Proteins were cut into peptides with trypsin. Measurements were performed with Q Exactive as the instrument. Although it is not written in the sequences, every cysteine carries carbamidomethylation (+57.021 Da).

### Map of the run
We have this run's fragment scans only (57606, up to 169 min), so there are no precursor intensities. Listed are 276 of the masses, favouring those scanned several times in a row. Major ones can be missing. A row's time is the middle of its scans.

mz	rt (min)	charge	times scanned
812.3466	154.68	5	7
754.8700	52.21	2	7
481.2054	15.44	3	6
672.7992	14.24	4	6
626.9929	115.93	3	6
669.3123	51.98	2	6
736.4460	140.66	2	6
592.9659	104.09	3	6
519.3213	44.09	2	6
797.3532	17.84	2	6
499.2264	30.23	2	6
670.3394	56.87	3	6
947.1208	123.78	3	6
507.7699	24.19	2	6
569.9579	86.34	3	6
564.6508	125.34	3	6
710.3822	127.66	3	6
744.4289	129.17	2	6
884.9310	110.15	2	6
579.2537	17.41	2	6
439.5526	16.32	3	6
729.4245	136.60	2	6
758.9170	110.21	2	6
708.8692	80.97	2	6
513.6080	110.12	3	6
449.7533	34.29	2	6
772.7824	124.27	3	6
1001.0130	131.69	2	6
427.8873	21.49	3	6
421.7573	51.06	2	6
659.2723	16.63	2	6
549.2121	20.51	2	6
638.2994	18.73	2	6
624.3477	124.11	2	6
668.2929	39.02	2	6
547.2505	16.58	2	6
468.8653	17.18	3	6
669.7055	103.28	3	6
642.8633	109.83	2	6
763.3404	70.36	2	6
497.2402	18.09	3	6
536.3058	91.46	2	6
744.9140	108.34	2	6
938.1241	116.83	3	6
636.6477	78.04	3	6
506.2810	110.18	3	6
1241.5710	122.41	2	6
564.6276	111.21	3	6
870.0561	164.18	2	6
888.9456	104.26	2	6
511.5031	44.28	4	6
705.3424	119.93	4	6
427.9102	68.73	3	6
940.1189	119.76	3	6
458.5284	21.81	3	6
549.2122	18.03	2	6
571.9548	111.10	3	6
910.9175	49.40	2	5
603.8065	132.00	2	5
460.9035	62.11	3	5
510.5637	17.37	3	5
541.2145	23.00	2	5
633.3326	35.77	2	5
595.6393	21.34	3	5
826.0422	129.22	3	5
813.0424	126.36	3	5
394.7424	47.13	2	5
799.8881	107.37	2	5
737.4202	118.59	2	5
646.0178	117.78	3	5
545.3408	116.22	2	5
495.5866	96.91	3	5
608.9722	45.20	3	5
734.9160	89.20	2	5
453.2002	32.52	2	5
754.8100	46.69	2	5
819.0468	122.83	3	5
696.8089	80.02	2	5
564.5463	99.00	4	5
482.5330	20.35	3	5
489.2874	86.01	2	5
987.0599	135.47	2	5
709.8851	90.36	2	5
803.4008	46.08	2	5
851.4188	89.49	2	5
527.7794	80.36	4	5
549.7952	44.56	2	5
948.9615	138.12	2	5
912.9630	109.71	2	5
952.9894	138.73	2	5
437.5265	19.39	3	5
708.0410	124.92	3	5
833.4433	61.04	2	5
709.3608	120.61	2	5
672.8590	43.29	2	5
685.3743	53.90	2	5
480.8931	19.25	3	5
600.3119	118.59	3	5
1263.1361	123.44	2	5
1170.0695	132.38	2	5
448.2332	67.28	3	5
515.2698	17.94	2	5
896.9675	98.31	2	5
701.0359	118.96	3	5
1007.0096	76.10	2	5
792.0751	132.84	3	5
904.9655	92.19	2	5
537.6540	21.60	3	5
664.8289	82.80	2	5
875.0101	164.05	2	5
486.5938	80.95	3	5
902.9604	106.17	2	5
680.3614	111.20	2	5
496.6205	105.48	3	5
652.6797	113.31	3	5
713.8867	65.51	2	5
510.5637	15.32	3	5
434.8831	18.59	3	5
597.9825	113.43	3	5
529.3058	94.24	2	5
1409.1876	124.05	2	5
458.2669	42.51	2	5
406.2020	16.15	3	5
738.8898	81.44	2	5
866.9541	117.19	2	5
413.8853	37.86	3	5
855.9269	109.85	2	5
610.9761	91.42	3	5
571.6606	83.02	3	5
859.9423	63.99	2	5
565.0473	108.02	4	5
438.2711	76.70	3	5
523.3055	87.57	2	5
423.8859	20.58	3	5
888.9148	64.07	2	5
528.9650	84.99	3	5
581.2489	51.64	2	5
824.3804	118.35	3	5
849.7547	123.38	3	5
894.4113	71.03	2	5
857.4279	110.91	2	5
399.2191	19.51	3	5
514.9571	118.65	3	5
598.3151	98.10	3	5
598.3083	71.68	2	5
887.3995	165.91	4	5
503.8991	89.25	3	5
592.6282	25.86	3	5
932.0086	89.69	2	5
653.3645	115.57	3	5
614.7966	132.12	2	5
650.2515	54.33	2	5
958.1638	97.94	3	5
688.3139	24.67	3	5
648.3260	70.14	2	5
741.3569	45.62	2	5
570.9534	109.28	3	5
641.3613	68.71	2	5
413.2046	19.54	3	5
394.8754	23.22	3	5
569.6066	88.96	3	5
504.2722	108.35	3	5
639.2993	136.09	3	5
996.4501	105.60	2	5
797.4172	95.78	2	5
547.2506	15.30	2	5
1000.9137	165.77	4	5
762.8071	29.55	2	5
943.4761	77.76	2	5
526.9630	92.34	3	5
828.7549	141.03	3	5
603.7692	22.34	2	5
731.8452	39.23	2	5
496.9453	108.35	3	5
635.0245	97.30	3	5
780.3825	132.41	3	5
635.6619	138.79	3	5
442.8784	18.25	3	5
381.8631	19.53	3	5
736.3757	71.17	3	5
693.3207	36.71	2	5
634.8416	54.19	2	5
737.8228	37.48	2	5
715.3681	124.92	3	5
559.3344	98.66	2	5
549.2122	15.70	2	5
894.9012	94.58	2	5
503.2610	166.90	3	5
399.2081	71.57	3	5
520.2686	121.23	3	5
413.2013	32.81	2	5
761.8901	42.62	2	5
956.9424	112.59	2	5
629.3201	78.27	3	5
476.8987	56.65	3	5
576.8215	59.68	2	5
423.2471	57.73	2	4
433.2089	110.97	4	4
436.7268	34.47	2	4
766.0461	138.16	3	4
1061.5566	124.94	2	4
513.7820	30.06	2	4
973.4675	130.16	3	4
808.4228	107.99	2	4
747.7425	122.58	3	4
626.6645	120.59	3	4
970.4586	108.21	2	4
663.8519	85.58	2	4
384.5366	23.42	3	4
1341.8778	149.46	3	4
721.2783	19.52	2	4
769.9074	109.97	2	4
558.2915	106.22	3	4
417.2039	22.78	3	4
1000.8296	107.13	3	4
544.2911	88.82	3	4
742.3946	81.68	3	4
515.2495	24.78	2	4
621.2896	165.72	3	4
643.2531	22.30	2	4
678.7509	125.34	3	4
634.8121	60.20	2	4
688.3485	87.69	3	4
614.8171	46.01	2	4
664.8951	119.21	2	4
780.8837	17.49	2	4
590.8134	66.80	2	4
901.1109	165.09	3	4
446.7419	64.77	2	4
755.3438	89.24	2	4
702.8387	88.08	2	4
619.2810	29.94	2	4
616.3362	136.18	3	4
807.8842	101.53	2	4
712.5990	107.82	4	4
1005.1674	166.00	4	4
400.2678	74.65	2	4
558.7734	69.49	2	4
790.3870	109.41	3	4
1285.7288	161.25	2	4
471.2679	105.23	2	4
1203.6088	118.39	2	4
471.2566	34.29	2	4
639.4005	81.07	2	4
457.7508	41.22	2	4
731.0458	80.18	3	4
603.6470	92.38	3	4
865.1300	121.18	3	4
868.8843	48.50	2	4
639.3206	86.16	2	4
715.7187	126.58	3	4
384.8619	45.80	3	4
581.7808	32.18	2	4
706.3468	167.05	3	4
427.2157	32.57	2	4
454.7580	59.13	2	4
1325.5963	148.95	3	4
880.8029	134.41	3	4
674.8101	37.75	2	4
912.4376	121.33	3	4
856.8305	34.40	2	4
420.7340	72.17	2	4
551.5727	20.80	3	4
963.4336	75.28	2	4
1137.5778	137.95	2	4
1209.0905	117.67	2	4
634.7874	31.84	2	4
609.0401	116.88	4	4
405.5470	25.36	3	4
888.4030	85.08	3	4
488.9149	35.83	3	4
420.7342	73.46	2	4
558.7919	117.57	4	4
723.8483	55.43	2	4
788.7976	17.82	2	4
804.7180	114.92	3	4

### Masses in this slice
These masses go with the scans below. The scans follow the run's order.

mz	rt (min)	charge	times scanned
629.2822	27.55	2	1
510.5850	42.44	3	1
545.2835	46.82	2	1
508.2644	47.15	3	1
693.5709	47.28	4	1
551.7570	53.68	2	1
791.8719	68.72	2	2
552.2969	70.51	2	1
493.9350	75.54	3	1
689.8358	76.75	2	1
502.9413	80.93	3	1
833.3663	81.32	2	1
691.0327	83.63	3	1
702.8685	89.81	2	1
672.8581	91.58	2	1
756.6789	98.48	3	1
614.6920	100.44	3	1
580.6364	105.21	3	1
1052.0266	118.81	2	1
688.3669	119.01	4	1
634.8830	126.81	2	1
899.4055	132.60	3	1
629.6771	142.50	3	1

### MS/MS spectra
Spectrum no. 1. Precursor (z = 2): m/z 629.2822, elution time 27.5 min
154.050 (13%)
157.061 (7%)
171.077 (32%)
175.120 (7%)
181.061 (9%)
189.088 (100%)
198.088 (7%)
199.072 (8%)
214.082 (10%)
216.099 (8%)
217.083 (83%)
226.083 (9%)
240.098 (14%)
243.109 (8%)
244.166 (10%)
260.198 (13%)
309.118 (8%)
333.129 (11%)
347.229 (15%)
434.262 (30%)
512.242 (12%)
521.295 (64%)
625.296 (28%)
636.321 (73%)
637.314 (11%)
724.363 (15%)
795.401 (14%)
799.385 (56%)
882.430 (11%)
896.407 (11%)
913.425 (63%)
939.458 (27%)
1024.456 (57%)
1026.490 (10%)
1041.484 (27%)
Peak identities:
260.198: y_2 +IK
347.229: y_3 +S
434.262: y_4 +S
521.295: y_5 +S
636.321: y_6 +D
799.385: y_7 +Y
913.425: y_8 +N
1041.484: y_9 +Q
217.083: b_2 +SE
896.407: y_8-NH3
1024.456: y_9-NH3
512.242: y_9-H2O++
199.072: b_2-H2O
189.088: a_2
243.109: internal QN
Call: SEQNYDSSSIK
Conf.: 0.99
Could also be: none found

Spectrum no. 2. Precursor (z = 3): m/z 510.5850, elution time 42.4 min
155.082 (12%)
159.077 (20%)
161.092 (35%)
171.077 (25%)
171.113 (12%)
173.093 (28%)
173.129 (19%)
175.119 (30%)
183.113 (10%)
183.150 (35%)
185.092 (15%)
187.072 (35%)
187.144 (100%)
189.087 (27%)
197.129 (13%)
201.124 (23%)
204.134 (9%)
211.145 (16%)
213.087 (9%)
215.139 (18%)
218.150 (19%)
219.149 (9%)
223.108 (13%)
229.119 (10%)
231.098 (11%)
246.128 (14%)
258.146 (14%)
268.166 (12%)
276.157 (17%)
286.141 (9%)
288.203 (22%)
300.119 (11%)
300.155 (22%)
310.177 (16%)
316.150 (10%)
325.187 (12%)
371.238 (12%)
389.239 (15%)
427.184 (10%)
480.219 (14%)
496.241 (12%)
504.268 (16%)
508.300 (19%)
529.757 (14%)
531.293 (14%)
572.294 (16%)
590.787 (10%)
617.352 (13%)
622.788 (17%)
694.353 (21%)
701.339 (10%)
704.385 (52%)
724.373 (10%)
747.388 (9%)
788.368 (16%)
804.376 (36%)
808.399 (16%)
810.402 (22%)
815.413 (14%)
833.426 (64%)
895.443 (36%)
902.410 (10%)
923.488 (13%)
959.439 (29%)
Peak identities:
175.119: y_1 +R
288.203: y_2 +L
572.294: y_4 +HM[Oxidation]
701.339: y_5 +E
788.368: y_6 +S
902.410: y_7 +N
959.439: y_8 +G
480.219: y_8++
529.757: y_9++ +V
622.788: y_11++ +GE
173.093: b_2 +AT
371.238: y_3-CH4SO
508.300: y_4-CH4SO
895.443: y_8-CH4SO
590.787: y_11-CH4SO++
155.082: b_2-H2O
268.166: b_3-H2O
325.187: b_4-H2O
724.373: b_8-H2O
286.141: internal GEV
300.155: internal IGE
Call: ATIGEVGNSEHM[Oxidation]LR
Conf.: 0.98
Could also be: none found

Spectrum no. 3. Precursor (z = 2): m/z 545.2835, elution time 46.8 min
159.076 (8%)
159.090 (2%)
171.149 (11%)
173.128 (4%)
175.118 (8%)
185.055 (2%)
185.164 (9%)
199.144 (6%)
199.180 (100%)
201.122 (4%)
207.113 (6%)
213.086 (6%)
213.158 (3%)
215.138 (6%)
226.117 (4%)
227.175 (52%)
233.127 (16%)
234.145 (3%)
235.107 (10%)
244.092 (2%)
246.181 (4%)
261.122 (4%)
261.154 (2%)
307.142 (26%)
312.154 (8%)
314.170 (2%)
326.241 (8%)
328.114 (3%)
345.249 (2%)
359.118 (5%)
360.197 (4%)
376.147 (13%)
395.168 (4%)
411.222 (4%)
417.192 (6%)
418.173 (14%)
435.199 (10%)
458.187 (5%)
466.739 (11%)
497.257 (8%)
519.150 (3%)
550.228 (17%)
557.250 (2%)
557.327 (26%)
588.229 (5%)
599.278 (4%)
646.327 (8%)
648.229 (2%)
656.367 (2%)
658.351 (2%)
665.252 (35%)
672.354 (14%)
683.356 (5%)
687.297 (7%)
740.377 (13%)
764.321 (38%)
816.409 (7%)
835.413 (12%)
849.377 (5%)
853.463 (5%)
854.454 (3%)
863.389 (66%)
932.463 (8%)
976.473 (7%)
Peak identities:
175.118: y_1 +R
360.197: y_3 +QG
497.257: y_4 +H
683.356: y_6 +SV
740.377: y_7 +G
853.463: y_8 +L
235.107: b_2 +FS
207.113: a_2
Call: FSLGSVHQGR with an M+2 precursor
Conf.: 0.70
Could also be: other 0.30

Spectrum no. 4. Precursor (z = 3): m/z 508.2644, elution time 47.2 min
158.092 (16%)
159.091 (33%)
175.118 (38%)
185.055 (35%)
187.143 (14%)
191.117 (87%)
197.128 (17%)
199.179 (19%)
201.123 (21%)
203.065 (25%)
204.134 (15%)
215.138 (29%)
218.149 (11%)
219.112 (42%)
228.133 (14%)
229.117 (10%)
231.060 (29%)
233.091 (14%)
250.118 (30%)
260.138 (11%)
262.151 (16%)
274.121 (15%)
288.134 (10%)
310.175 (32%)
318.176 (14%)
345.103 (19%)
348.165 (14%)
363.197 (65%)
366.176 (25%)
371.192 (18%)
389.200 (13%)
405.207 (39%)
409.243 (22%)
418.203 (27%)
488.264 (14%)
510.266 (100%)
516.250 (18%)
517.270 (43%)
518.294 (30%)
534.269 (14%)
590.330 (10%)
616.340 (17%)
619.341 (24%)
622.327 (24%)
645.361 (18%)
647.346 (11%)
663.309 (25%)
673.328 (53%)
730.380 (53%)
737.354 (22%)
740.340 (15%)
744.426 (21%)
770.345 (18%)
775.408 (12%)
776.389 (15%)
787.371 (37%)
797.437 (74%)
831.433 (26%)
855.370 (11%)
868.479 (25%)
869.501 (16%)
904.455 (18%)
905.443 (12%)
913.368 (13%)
Peak identities:
204.134: y_2 +GK
318.176: y_3 +N
405.207: y_4 +S
518.294: y_5 +L
619.341: y_6 +T
310.175: y_6++
229.117: b_2 +EV
366.176: b_3 +H
534.269: b_5 +PA
647.346: b_6 +L
776.389: b_7 +E
904.455: b_9 +GA
730.380: y_8-NH3
348.165: b_3-H2O
516.250: b_5-H2O
201.123: a_2
371.192: internal ALEG
Call: EVHPALEGATLSNGK
Conf.: 0.99
Could also be: none found

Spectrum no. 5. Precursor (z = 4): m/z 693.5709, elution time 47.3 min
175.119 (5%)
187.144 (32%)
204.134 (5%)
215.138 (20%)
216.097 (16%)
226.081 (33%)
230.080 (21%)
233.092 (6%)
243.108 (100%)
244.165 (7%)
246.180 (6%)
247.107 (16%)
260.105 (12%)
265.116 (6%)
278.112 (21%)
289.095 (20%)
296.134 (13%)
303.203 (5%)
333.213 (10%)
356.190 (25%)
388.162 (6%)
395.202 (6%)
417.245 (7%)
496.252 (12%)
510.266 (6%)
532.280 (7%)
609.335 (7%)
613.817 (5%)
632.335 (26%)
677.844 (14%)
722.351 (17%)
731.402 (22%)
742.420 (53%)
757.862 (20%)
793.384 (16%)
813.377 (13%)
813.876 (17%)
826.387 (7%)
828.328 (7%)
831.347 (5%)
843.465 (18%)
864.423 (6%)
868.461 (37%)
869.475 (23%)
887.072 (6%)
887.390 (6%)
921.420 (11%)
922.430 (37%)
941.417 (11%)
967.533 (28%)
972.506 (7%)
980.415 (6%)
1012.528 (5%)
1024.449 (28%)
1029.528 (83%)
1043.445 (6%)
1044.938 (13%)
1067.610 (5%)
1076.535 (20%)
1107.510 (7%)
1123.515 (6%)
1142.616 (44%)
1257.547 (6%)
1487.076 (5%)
Peak identities:
246.180: y_2 +VK
333.213: y_3 +S
632.335: y_6 +NGQ
731.402: y_7 +V
868.461: y_8 +H
967.533: y_9 +V
613.817: y_11++ +CV
677.844: y_13++ +GA
757.862: y_14++ +C
215.138: b_2 +LT
510.266: b_5 +GTH
609.335: b_6 +V
826.387: b_8 +GC
941.417: b_9 +D
1257.547: b_12 +TSQ
813.377: y_15-NH3++
1044.938: y_19-NH3++
1024.449: b_10-H2O
187.144: a_2
244.165: a_3
289.095: internal CGA
296.134: internal GTH
388.162: internal GACV
395.202: internal GTHV
813.876: y_15-NH3++ iso1
Call: LTGTHVGCDTSQCGACVVHVNGQSVK
Conf.: 0.99
Could also be: none found

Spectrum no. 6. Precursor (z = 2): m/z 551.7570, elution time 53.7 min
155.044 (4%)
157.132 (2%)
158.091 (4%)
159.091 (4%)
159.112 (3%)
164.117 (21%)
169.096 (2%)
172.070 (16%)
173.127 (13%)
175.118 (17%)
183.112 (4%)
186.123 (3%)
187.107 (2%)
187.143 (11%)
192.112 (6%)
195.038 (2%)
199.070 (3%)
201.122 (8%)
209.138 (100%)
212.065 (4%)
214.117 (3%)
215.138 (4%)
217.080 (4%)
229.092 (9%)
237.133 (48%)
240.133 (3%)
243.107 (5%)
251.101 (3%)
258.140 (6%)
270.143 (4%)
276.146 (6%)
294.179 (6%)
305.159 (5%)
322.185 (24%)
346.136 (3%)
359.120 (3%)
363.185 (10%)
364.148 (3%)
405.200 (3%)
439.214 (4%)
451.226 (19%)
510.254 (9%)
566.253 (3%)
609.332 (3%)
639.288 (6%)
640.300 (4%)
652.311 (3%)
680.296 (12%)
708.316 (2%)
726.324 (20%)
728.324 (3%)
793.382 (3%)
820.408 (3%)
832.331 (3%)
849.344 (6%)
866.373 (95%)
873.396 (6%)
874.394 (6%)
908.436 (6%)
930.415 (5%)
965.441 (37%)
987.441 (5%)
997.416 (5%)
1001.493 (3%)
Peak identities:
175.118: y_1 +R
322.185: y_2 +F
451.226: y_3 +E
566.253: y_4 +D
680.296: y_5 +N
866.373: y_6 +W
965.441: y_7 +V
237.133: b_2 +HV
158.091: y_1-NH3
305.159: y_2-NH3
849.344: y_6-NH3
405.200: b_3-H2O
209.138: a_2
359.120: internal NDE
159.091: imm W
Call: HVWNDEFR
Conf.: 0.99
Could also be: none found

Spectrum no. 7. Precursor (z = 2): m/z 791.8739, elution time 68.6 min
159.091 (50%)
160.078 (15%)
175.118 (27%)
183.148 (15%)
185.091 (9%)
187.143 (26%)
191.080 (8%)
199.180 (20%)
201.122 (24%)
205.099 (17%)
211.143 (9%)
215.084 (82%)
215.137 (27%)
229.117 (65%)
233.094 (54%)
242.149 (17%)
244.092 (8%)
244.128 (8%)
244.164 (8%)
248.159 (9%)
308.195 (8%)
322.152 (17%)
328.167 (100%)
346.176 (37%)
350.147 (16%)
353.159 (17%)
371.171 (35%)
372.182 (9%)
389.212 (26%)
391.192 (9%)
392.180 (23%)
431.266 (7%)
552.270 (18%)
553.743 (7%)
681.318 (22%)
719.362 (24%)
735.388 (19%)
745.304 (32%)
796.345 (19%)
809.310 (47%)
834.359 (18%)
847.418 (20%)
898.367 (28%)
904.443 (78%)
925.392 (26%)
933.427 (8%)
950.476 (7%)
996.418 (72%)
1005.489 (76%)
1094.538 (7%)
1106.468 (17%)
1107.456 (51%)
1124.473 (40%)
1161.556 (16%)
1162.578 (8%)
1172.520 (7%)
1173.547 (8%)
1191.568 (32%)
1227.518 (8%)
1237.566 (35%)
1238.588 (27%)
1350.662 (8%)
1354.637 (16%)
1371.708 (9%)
Peak identities:
175.118: y_1 +R
391.192: y_3 +SE
719.362: y_7
847.418: y_8 +Q
904.443: y_9 +G
1005.489: y_10 +T
1191.568: y_11 +W
1354.637: y_12 +Y
229.117: b_2 +VE
392.180: b_3 +Y
1173.547: y_11-H2O
201.122: a_2
159.091: imm W
Call: VEYWTGQGASLSER
Conf.: 0.90
Could also be: none found

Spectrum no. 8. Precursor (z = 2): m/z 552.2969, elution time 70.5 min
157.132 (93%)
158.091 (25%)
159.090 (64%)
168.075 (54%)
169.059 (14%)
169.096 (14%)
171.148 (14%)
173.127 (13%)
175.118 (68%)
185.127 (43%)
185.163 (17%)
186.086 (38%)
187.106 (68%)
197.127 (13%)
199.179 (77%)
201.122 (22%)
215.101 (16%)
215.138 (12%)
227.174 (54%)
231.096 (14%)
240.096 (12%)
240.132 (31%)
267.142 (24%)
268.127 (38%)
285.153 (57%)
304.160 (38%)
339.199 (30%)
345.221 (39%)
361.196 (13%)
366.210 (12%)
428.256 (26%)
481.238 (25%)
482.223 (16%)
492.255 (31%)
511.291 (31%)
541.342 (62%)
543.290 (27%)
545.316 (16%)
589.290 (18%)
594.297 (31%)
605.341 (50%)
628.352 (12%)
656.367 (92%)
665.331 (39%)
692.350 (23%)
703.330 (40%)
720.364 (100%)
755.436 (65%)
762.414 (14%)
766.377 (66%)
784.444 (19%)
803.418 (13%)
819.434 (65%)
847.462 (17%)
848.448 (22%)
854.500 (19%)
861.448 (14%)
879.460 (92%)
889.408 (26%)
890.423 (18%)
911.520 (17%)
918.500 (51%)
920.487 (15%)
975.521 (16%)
Peak identities:
175.118: y_1 +R
345.221: y_3 +GL
492.255: y_4 +M[Oxidation]
605.341: y_5 +L
720.364: y_6 +D
819.434: y_7 +V
918.500: y_8 +V
975.521: y_9 +G
186.086: b_2 +QG
285.153: b_3 +V
428.256: y_4-CH4SO
541.342: y_5-CH4SO
656.367: y_6-CH4SO
755.436: y_7-CH4SO
854.500: y_8-CH4SO
911.520: y_9-CH4SO
168.075: b_2-H2O
169.059: b_2-NH3
267.142: b_3-H2O
268.127: b_3-NH3
366.210: b_4-H2O
481.238: b_5-H2O
482.223: b_5-NH3
158.091: a_2
543.290: precursor-H2O++
Call: QGVVDLM[Oxidation]GLR
Conf.: 0.99
Could also be: none found

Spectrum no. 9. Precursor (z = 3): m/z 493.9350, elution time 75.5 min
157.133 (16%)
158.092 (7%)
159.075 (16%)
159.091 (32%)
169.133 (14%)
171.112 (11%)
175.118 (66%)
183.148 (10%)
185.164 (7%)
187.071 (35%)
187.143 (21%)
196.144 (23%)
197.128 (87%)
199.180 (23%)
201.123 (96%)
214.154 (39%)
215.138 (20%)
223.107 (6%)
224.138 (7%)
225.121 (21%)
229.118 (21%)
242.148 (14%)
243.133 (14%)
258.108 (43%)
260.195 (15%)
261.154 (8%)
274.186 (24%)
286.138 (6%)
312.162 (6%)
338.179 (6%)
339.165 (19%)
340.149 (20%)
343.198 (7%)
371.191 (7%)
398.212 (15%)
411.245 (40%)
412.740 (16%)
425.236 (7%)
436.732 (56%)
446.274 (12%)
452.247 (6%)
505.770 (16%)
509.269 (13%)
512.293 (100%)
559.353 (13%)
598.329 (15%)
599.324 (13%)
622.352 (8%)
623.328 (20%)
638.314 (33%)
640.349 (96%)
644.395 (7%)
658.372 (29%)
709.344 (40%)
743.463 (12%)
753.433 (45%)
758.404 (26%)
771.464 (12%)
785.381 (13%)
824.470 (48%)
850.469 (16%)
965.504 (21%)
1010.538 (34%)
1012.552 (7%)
Peak identities:
175.118: y_1 +R
274.186: y_2 +V
411.245: y_3 +H
512.293: y_4 +T
640.349: y_5 +Q
753.433: y_6 +L
824.470: y_7 +A
412.740: y_7++
1010.538: y_9 +GE
505.770: y_9++
242.148: b_2 +QI
158.092: y_1-NH3
623.328: y_5-NH3
312.162: y_5-NH3++
224.138: b_2-H2O
225.121: b_2-NH3
339.165: b_3-H2O
340.149: b_3-NH3
452.247: b_4-H2O
509.269: b_5-H2O
638.314: b_6-H2O
709.344: b_7-H2O
214.154: a_2
159.075: internal GE-CO
171.112: internal IG
187.071: internal GE
201.123: internal ID-CO
229.118: internal ID
258.108: internal GEA
286.138: internal DIG
338.179: internal THV
343.198: internal LQT
371.191: internal IGEA
Call: QIDIGEALQTHVR
Conf.: 0.99
Could also be: none found

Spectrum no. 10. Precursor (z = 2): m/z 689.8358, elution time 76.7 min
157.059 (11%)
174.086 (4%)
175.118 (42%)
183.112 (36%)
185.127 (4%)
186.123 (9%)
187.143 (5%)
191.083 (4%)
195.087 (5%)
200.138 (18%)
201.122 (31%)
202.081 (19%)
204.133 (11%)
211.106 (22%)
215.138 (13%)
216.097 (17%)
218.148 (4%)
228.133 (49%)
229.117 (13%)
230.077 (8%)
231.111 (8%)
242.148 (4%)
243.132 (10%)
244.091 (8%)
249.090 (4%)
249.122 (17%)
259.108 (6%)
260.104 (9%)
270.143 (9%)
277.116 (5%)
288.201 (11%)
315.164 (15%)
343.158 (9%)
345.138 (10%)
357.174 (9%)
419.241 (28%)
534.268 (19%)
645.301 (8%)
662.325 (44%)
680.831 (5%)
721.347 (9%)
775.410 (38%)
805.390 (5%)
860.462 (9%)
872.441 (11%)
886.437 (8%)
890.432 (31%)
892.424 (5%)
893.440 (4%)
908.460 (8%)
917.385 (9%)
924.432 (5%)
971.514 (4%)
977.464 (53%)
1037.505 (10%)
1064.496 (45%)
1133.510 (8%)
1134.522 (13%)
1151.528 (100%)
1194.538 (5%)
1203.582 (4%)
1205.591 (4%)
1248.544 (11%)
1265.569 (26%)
Peak identities:
175.118: y_1 +R
288.201: y_2 +L
419.241: y_3 +M
534.268: y_4 +D
662.325: y_5 +Q
775.410: y_6 +I
890.432: y_7 +D
977.464: y_8 +S
1064.496: y_9 +S
1151.528: y_10 +S
1265.569: y_11 +N
228.133: b_2 +IN
315.164: b_3 +S
645.301: y_5-NH3
1133.510: y_10-H2O
1248.544: y_11-NH3
211.106: b_2-NH3
200.138: a_2
680.831: precursor-H2O++
174.086: internal NS-CO
201.122: internal DI-CO
202.081: internal NS
216.097: internal QD-CO
229.117: internal DI
242.148: internal IQ
244.091: internal QD
357.174: internal DIQ
Call: INSSSDIQDMLR
Conf.: 0.99
Could also be: none found

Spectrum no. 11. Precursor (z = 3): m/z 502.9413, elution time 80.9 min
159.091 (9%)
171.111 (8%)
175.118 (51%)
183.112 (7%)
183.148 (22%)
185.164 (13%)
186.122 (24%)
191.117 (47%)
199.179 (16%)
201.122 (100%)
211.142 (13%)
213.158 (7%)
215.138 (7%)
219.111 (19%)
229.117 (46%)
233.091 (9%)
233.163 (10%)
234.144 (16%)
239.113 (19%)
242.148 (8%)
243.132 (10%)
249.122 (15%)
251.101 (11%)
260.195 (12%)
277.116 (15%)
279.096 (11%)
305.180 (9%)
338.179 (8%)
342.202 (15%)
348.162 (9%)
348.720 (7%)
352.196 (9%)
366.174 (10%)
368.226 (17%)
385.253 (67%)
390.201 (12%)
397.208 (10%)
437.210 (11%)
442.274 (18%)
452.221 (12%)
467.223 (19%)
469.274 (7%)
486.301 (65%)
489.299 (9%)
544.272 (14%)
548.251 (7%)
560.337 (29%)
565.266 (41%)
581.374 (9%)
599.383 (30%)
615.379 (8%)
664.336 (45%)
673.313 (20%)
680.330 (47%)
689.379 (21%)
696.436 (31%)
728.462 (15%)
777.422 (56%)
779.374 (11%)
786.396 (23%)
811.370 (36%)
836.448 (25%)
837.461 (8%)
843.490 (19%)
Peak identities:
175.118: y_1 +R
385.253: y_3 +PL
486.301: y_4 +T
599.383: y_5 +L
696.436: y_6 +P
348.720: y_6++
452.221: b_4
680.330: b_6 +ID
811.370: b_7 +M
368.226: y_3-NH3
469.274: y_4-NH3
581.374: y_5-H2O
186.122: a_2
338.179: internal VTH
352.196: internal THI
366.174: internal HID
467.223: internal THID
Call: NVTHIDMPLTPLR
Conf.: 0.99
Could also be: none found

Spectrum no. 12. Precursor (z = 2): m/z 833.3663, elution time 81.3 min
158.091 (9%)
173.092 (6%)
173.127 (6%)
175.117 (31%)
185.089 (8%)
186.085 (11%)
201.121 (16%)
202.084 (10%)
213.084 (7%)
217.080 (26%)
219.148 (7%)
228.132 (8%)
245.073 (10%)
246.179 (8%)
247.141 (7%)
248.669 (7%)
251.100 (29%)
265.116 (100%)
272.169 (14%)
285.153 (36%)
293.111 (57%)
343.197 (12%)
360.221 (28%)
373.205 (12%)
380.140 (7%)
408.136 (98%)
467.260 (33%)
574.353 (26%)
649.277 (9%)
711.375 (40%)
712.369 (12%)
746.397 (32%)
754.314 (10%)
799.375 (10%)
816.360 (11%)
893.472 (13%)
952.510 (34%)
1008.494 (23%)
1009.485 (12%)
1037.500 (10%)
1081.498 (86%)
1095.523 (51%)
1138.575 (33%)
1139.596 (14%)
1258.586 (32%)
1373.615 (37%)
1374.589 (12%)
Peak identities:
246.179: y_2 +VK
360.221: y_3 +N
574.353: y_5 +TL
746.397: y_7 +GD
893.472: y_8 +F
1008.494: y_9 +D
1095.523: y_10 +S
1258.586: y_11 +Y
1373.615: y_12 +D
293.111: b_2 +YE
408.136: b_3 +D
343.197: y_3-NH3
265.116: a_2
380.140: a_3
217.080: internal DT
228.132: internal LN
245.073: internal ED
251.100: internal YS
Call: YEDYSDFGDTLNVK
Conf.: 0.99
Could also be: none found

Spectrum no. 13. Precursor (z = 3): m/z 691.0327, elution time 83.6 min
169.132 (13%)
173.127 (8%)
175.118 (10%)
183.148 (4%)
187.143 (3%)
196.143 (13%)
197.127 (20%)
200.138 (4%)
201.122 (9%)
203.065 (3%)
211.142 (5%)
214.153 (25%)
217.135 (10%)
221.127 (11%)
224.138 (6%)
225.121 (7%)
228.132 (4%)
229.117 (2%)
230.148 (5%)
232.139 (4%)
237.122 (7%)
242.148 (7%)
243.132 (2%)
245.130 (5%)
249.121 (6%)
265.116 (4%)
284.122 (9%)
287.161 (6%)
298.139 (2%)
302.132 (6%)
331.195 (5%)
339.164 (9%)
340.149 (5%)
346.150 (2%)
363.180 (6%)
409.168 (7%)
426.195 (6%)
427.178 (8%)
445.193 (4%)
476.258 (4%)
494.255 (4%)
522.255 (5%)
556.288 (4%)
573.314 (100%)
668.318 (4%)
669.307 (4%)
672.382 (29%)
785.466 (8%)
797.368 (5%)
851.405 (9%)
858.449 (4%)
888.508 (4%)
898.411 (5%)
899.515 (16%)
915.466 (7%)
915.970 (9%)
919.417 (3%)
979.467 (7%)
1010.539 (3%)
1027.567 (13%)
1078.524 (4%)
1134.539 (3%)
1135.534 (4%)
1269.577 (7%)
Peak identities:
175.118: y_1 +R
232.139: y_2 +G
363.180: y_3 +M
476.258: y_4 +L
573.314: y_5 +P
287.161: y_5++
672.382: y_6 +V
785.466: y_7 +I
899.515: y_8 +N
1027.567: y_9 +Q
915.466: y_16++
242.148: b_2 +QI
346.150: y_3-NH3
556.288: y_5-NH3
1010.539: y_9-NH3
224.138: b_2-H2O
225.121: b_2-NH3
339.164: b_3-H2O
340.149: b_3-NH3
426.195: b_4-H2O
427.178: b_4-NH3
668.318: b_6-H2O
669.307: b_6-NH3
797.368: b_7-H2O
898.411: b_8-H2O
1269.577: b_11-NH3
214.153: a_2
169.132: internal VP-CO
173.127: internal SI-CO
183.148: internal PL-CO
197.127: internal VP
200.138: internal NI-CO
201.122: internal SI
203.065: internal DS
211.142: internal PL
217.135: internal LM-CO
228.132: internal NI
229.117: internal ID
230.148: internal TK
243.132: internal IE
245.130: internal LM
445.193: internal DSIE
915.970: y_16++ iso1
Call: QIDSIEETKQNIVPLMGR
Conf.: 0.99
Could also be: none found

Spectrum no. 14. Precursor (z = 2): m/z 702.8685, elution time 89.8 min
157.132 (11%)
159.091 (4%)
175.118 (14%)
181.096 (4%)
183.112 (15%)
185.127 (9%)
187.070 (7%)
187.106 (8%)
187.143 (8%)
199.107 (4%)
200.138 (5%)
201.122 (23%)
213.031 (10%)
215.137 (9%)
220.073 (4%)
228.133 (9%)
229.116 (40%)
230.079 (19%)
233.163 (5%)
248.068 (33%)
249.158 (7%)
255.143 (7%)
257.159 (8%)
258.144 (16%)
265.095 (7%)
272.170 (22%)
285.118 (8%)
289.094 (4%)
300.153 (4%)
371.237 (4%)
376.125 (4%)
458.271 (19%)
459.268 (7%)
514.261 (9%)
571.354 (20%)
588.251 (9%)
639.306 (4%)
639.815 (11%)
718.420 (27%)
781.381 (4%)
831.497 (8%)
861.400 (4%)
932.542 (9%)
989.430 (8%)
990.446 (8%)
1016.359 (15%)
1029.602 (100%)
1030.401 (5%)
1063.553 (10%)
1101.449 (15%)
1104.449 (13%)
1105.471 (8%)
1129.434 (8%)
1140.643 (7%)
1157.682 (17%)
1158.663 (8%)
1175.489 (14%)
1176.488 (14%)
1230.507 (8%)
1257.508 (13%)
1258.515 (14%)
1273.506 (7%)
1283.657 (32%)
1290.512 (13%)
Peak identities:
175.118: y_1 +R
272.170: y_2 +P
371.237: y_3 +V
458.271: y_4 +S
571.354: y_5 +I
718.420: y_6 +F
831.497: y_7 +L
932.542: y_8 +T
1029.602: y_9 +P
248.068: b_2 +SC
376.125: b_3 +Q
255.143: y_2-NH3
1140.643: y_10-NH3
220.073: a_2
Call: SCQPTLFISVPR
Conf.: 0.99
Could also be: none found

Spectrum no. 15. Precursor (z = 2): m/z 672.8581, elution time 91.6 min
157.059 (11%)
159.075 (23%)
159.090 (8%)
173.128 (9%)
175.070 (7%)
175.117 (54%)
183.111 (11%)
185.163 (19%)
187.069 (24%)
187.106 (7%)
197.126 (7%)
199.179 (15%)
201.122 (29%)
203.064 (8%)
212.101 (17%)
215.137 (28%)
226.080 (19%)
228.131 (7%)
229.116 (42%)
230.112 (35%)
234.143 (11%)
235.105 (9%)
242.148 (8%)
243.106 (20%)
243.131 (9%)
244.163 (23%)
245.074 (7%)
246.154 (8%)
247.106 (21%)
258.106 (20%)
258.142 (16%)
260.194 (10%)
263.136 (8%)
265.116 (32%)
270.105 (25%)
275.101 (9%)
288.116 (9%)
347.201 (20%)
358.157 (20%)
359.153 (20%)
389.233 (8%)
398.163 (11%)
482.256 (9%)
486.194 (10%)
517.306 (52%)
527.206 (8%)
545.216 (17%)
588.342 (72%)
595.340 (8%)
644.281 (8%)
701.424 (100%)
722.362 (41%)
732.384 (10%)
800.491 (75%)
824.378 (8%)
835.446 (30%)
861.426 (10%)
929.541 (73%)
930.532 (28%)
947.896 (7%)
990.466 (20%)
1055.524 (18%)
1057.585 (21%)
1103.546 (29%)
Peak identities:
175.117: y_1 +R
246.154: y_2 +A
347.201: y_3 +T
517.306: y_5 +GL
588.342: y_6 +A
701.424: y_7 +L
800.491: y_8 +V
929.541: y_9 +E
1057.585: y_10 +Q
187.069: b_2 +DA
288.116: b_3 +T
545.216: b_5 +QE
644.281: b_6 +V
270.105: b_3-H2O
398.163: b_4-H2O
527.206: b_5-H2O
159.075: a_2
197.126: internal LT-H2O
201.122: internal EV-CO
212.101: internal TQ-H2O
215.137: internal LT
229.116: internal EV
230.112: internal TQ
242.148: internal LAG
258.106: internal QE
359.153: internal TQE
Call: DATQEVLAGLTAR
Conf.: 0.99
Could also be: none found

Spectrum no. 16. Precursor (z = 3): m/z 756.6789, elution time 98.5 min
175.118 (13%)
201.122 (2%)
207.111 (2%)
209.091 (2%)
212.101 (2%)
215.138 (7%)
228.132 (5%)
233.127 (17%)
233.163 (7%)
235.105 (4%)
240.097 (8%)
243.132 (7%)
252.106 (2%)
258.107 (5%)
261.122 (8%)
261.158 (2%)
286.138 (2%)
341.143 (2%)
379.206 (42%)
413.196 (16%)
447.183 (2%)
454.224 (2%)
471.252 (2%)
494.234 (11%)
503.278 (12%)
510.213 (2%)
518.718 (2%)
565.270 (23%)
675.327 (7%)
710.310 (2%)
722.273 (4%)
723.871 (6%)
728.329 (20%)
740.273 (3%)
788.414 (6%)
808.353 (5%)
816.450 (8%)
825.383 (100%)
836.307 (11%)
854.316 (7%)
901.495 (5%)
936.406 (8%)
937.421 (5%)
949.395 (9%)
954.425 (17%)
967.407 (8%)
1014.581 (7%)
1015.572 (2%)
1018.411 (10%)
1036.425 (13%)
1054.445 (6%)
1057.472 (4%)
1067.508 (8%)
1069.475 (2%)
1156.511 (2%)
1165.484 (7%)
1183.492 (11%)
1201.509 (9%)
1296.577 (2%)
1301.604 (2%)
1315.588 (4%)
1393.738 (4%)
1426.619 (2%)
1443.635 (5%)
Peak identities:
175.118: y_1 +R
379.206: y_3 +GF
494.234: y_4 +D
565.270: y_5 +A
728.329: y_6 +Y
825.383: y_7 +P
413.196: y_7++
954.425: y_8 +E
1067.508: y_9 +L
1301.604: y_11 +SF
258.107: b_2 +EQ
740.273: b_6
854.316: b_7 +N
967.407: b_8 +I
1054.445: b_9 +S
1201.509: b_10 +F
1443.635: b_12 +LE
808.353: y_7-NH3
936.406: y_8-H2O
240.097: b_2-H2O
341.143: b_3-H2O
722.273: b_6-H2O
836.307: b_7-H2O
949.395: b_8-H2O
1036.425: b_9-H2O
518.718: b_9-H2O++
1183.492: b_10-H2O
1296.577: b_11-H2O
1426.619: b_12-NH3
201.122: internal IS
207.111: internal SF-CO
215.138: internal LE-CO
228.132: internal NI
233.127: internal PY-CO
233.163: internal FL-CO
235.105: internal SF
243.132: internal LE
252.106: internal HN
261.122: internal PY
261.158: internal FL
447.183: internal PYAD
Call: EQTDEHNISFLEPYADGFR
Conf.: 0.99
Could also be: none found

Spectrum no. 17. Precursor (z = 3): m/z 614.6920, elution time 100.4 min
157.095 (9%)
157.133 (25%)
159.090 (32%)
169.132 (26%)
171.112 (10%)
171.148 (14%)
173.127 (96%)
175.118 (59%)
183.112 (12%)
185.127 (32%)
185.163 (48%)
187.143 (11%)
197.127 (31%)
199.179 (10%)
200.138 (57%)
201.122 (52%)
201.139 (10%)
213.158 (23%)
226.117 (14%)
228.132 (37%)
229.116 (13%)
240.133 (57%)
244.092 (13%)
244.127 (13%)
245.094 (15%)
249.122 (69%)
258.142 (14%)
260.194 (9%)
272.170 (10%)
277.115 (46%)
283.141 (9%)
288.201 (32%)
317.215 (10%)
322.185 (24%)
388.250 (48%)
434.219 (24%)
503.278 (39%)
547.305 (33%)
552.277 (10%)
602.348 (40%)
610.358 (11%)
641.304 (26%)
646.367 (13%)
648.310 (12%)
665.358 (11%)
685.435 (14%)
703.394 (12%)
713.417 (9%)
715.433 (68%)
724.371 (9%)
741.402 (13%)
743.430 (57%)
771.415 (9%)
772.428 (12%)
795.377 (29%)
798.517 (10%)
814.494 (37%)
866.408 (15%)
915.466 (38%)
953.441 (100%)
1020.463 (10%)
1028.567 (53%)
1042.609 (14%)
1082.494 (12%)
Peak identities:
260.194: y_2 +LK
317.215: y_3 +G
388.250: y_4 +A
503.278: y_5 +D
602.348: y_6 +V
715.433: y_7 +L
814.494: y_8 +V
1042.609: y_10 +DI
743.430: y_14++
258.142: b_3 +GTV
915.466: b_9
1028.567: b_10 +I
240.133: b_3-H2O
244.092: internal DAG
Call: GTVVSIDKDIVLVDAGLK
Conf.: 0.99
Could also be: none found

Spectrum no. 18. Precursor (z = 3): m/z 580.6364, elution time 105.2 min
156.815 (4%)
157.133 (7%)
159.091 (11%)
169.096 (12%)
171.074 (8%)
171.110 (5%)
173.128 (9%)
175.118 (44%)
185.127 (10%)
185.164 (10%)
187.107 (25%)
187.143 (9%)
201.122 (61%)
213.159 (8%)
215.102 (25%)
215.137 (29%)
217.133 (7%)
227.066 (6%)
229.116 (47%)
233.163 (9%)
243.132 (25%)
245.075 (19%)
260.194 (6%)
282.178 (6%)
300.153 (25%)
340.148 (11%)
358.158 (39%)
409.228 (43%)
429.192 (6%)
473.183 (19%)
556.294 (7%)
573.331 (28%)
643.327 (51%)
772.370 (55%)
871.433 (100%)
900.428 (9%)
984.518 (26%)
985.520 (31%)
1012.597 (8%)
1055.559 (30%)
Peak identities:
175.118: y_1 +R
409.228: y_3 +PH
556.294: y_4 +F
643.327: y_5 +S
772.370: y_6 +E
871.433: y_7 +V
984.518: y_8 +I
1055.559: y_9 +A
215.102: b_2 +VD
187.107: a_2
157.133: internal IA-CO
185.127: internal IA
185.164: internal IV-CO
201.122: internal DL-CO
213.159: internal IV
215.137: internal LE-CO
227.066: internal ED-H2O
229.116: internal DL
243.132: internal LE
245.075: internal ED
300.153: internal DIA
340.148: internal DLE-H2O
358.158: internal DLE
429.192: internal EDIA
473.183: internal DLED
985.520: y_8 iso1
Call: VDLEDIAIVESFPHR
Conf.: 0.99
Could also be: none found

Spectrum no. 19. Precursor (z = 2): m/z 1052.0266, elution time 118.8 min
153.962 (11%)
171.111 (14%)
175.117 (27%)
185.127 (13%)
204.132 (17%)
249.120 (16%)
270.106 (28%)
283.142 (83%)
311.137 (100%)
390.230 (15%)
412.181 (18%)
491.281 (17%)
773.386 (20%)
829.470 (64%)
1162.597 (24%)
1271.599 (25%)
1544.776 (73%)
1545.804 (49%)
Peak identities:
204.132: y_2 +GK
390.230: y_4 +SV
491.281: y_5 +T
829.470: y_8 +PIQ
1162.597: y_11 +GFE
1544.776: y_15
311.137: b_2 +FY
283.142: a_2
171.111: internal LG
249.120: internal FT
270.106: internal PGD
412.181: internal YFT
Call: FYFTPGDLGFEPIQTSVGK
Conf.: 0.90
Could also be: none found

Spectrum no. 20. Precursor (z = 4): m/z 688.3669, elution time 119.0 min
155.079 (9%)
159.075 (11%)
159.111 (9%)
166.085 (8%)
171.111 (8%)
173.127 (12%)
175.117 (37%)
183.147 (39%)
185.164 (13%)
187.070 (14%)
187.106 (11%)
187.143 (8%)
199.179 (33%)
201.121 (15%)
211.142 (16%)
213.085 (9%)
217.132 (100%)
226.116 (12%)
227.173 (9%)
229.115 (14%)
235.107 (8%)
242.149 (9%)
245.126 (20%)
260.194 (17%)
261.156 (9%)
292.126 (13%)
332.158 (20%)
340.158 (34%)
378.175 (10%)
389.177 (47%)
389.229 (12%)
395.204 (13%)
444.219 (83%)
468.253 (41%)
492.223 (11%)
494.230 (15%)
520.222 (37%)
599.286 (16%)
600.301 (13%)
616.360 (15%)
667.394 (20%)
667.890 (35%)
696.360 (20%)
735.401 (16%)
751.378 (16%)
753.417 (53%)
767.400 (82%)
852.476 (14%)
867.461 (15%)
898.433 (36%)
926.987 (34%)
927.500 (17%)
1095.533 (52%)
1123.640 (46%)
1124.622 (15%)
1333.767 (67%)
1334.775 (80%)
Peak identities:
260.194: y_2 +LK
616.360: y_5 +NIE
753.417: y_6 +H
852.476: y_7 +V
1123.640: y_10 +GTI
1333.767: y_12 +PI
667.394: y_12++
926.987: y_17++
187.070: b_2 +AD
696.360: b_7
767.400: b_8 +A
898.433: b_9 +M
735.401: y_6-H2O
159.075: a_2
292.126: internal FSG
332.158: internal PFS
340.158: internal PGNA
389.177: internal PFSG
494.230: internal HNIE
1334.775: y_12 iso1
Call: ADIKPGNAMPFSGMPIGTIVHNIELK
Conf.: 0.90
Could also be: none found

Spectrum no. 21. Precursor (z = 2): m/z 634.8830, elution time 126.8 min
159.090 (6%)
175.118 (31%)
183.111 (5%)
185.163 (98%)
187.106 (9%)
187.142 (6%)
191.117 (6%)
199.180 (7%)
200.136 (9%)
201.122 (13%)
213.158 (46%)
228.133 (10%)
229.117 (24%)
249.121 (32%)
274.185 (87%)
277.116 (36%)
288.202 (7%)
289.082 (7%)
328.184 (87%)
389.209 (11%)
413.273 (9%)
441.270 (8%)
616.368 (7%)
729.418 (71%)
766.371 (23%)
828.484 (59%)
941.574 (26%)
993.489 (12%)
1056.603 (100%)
Peak identities:
175.118: y_1 +R
274.185: y_2 +V
389.209: y_3 +D
729.418: y_6 +NLL
828.484: y_7 +V
941.574: y_8 +L
1056.603: y_9 +D
213.158: b_2 +VI
328.184: b_3 +D
441.270: b_4 +L
185.163: a_2
413.273: a_4
200.136: internal NL-CO
201.122: internal ID-CO
228.133: internal NL
229.117: internal ID
Call: VIDLVNLLDVR
Conf.: 0.98
Could also be: none found

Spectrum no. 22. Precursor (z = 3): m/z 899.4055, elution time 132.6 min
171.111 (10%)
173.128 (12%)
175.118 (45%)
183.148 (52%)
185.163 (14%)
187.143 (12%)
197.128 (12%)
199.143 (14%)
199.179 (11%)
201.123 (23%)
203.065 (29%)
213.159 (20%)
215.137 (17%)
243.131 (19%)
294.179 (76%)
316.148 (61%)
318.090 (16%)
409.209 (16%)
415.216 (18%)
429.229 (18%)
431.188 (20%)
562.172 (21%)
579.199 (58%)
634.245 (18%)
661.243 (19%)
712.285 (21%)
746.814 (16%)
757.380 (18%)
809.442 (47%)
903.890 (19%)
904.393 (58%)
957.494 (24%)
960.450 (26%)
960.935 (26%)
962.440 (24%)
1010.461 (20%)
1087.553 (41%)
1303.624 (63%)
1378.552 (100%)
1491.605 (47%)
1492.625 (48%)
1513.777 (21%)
Peak identities:
294.179: y_2 +FK
409.209: y_3 +D
712.285: y_6 +GDM
962.440: y_8 +HL
1378.552: y_12
1491.605: y_13 +L
903.890: y_16++ +SDI
203.065: b_2 +SD
318.090: b_3 +D
579.199: b_5 +NF
562.172: b_5-NH3
661.243: b_6-NH3
316.148: internal LSD
415.216: internal VLSD
429.229: internal LSDI
Call: SDDNFVVLSDILGDEDHLGDMDFK
Conf.: 0.90
Could also be: none found

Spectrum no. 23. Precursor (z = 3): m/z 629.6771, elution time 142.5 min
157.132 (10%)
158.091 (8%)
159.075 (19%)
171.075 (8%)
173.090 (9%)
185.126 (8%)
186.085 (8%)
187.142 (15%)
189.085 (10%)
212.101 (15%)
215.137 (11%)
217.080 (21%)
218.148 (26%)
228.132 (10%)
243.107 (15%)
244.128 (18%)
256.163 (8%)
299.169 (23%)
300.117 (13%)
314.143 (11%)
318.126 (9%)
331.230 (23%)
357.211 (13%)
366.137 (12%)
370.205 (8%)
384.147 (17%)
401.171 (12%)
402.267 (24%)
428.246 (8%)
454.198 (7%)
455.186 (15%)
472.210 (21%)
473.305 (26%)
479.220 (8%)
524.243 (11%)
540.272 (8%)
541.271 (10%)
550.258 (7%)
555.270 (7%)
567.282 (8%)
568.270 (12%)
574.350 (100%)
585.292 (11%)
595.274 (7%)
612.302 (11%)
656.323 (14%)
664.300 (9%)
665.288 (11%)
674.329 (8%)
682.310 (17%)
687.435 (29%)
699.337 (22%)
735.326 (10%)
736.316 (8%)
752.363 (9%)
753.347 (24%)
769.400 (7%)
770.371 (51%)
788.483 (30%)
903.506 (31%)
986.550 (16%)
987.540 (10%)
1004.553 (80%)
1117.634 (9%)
Peak identities:
218.148: y_2 +AK
331.230: y_3 +L
402.267: y_4 +A
473.305: y_5 +A
574.350: y_6 +T
687.435: y_7 +I
788.483: y_8 +T
903.506: y_9 +D
1004.553: y_10 +T
1117.634: y_11 +I
159.075: b_2 +AS
401.171: b_5 +AGN
472.210: b_6 +A
585.292: b_7 +L
699.337: b_8 +N
770.371: b_9 +A
986.550: y_10-H2O
212.101: b_3-H2O
384.147: b_5-NH3
454.198: b_6-H2O
455.186: b_6-NH3
567.282: b_7-H2O
568.270: b_7-NH3
682.310: b_8-NH3
752.363: b_9-H2O
753.347: b_9-NH3
157.132: internal AL-CO
158.091: internal NA-CO
173.090: internal TA
185.126: internal AL
186.085: internal NA
187.142: internal IT-CO
189.085: internal TD-CO
215.137: internal IT
217.080: internal TD
228.132: internal LN
243.107: internal AGN
244.128: internal TAA
256.163: internal AAL
299.169: internal NAL
300.117: internal TDT-H2O
314.143: internal AGNA
318.126: internal TDT
357.211: internal ITAA
370.205: internal ALNA
Call: ASAGNALNAITDTITAALAK
Conf.: 0.99
Could also be: none found

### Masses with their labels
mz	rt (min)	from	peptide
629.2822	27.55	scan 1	SEQNYDSSSIK
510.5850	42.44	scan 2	ATIGEVGNSEHM[Oxidation]LR
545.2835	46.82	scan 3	FSLGSVHQGR with an M+2 precursor (uncertain)
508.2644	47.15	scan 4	EVHPALEGATLSNGK
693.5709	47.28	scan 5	LTGTHVGCDTSQCGACVVHVNGQSVK
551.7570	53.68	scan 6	HVWNDEFR
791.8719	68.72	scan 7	VEYWTGQGASLSER
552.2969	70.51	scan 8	QGVVDLM[Oxidation]GLR
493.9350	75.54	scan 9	QIDIGEALQTHVR
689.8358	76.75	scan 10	INSSSDIQDMLR
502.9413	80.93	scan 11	NVTHIDMPLTPLR
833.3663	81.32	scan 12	YEDYSDFGDTLNVK
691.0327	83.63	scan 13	QIDSIEETKQNIVPLMGR
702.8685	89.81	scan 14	SCQPTLFISVPR
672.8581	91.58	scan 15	DATQEVLAGLTAR
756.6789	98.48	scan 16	EQTDEHNISFLEPYADGFR
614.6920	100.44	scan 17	GTVVSIDKDIVLVDAGLK
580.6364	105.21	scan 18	VDLEDIAIVESFPHR
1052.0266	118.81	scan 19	FYFTPGDLGFEPIQTSVGK
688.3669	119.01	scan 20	ADIKPGNAMPFSGMPIGTIVHNIELK
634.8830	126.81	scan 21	VIDLVNLLDVR
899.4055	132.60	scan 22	SDDNFVVLSDILGDEDHLGDMDFK
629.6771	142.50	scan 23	ASAGNALNAITDTITAALAK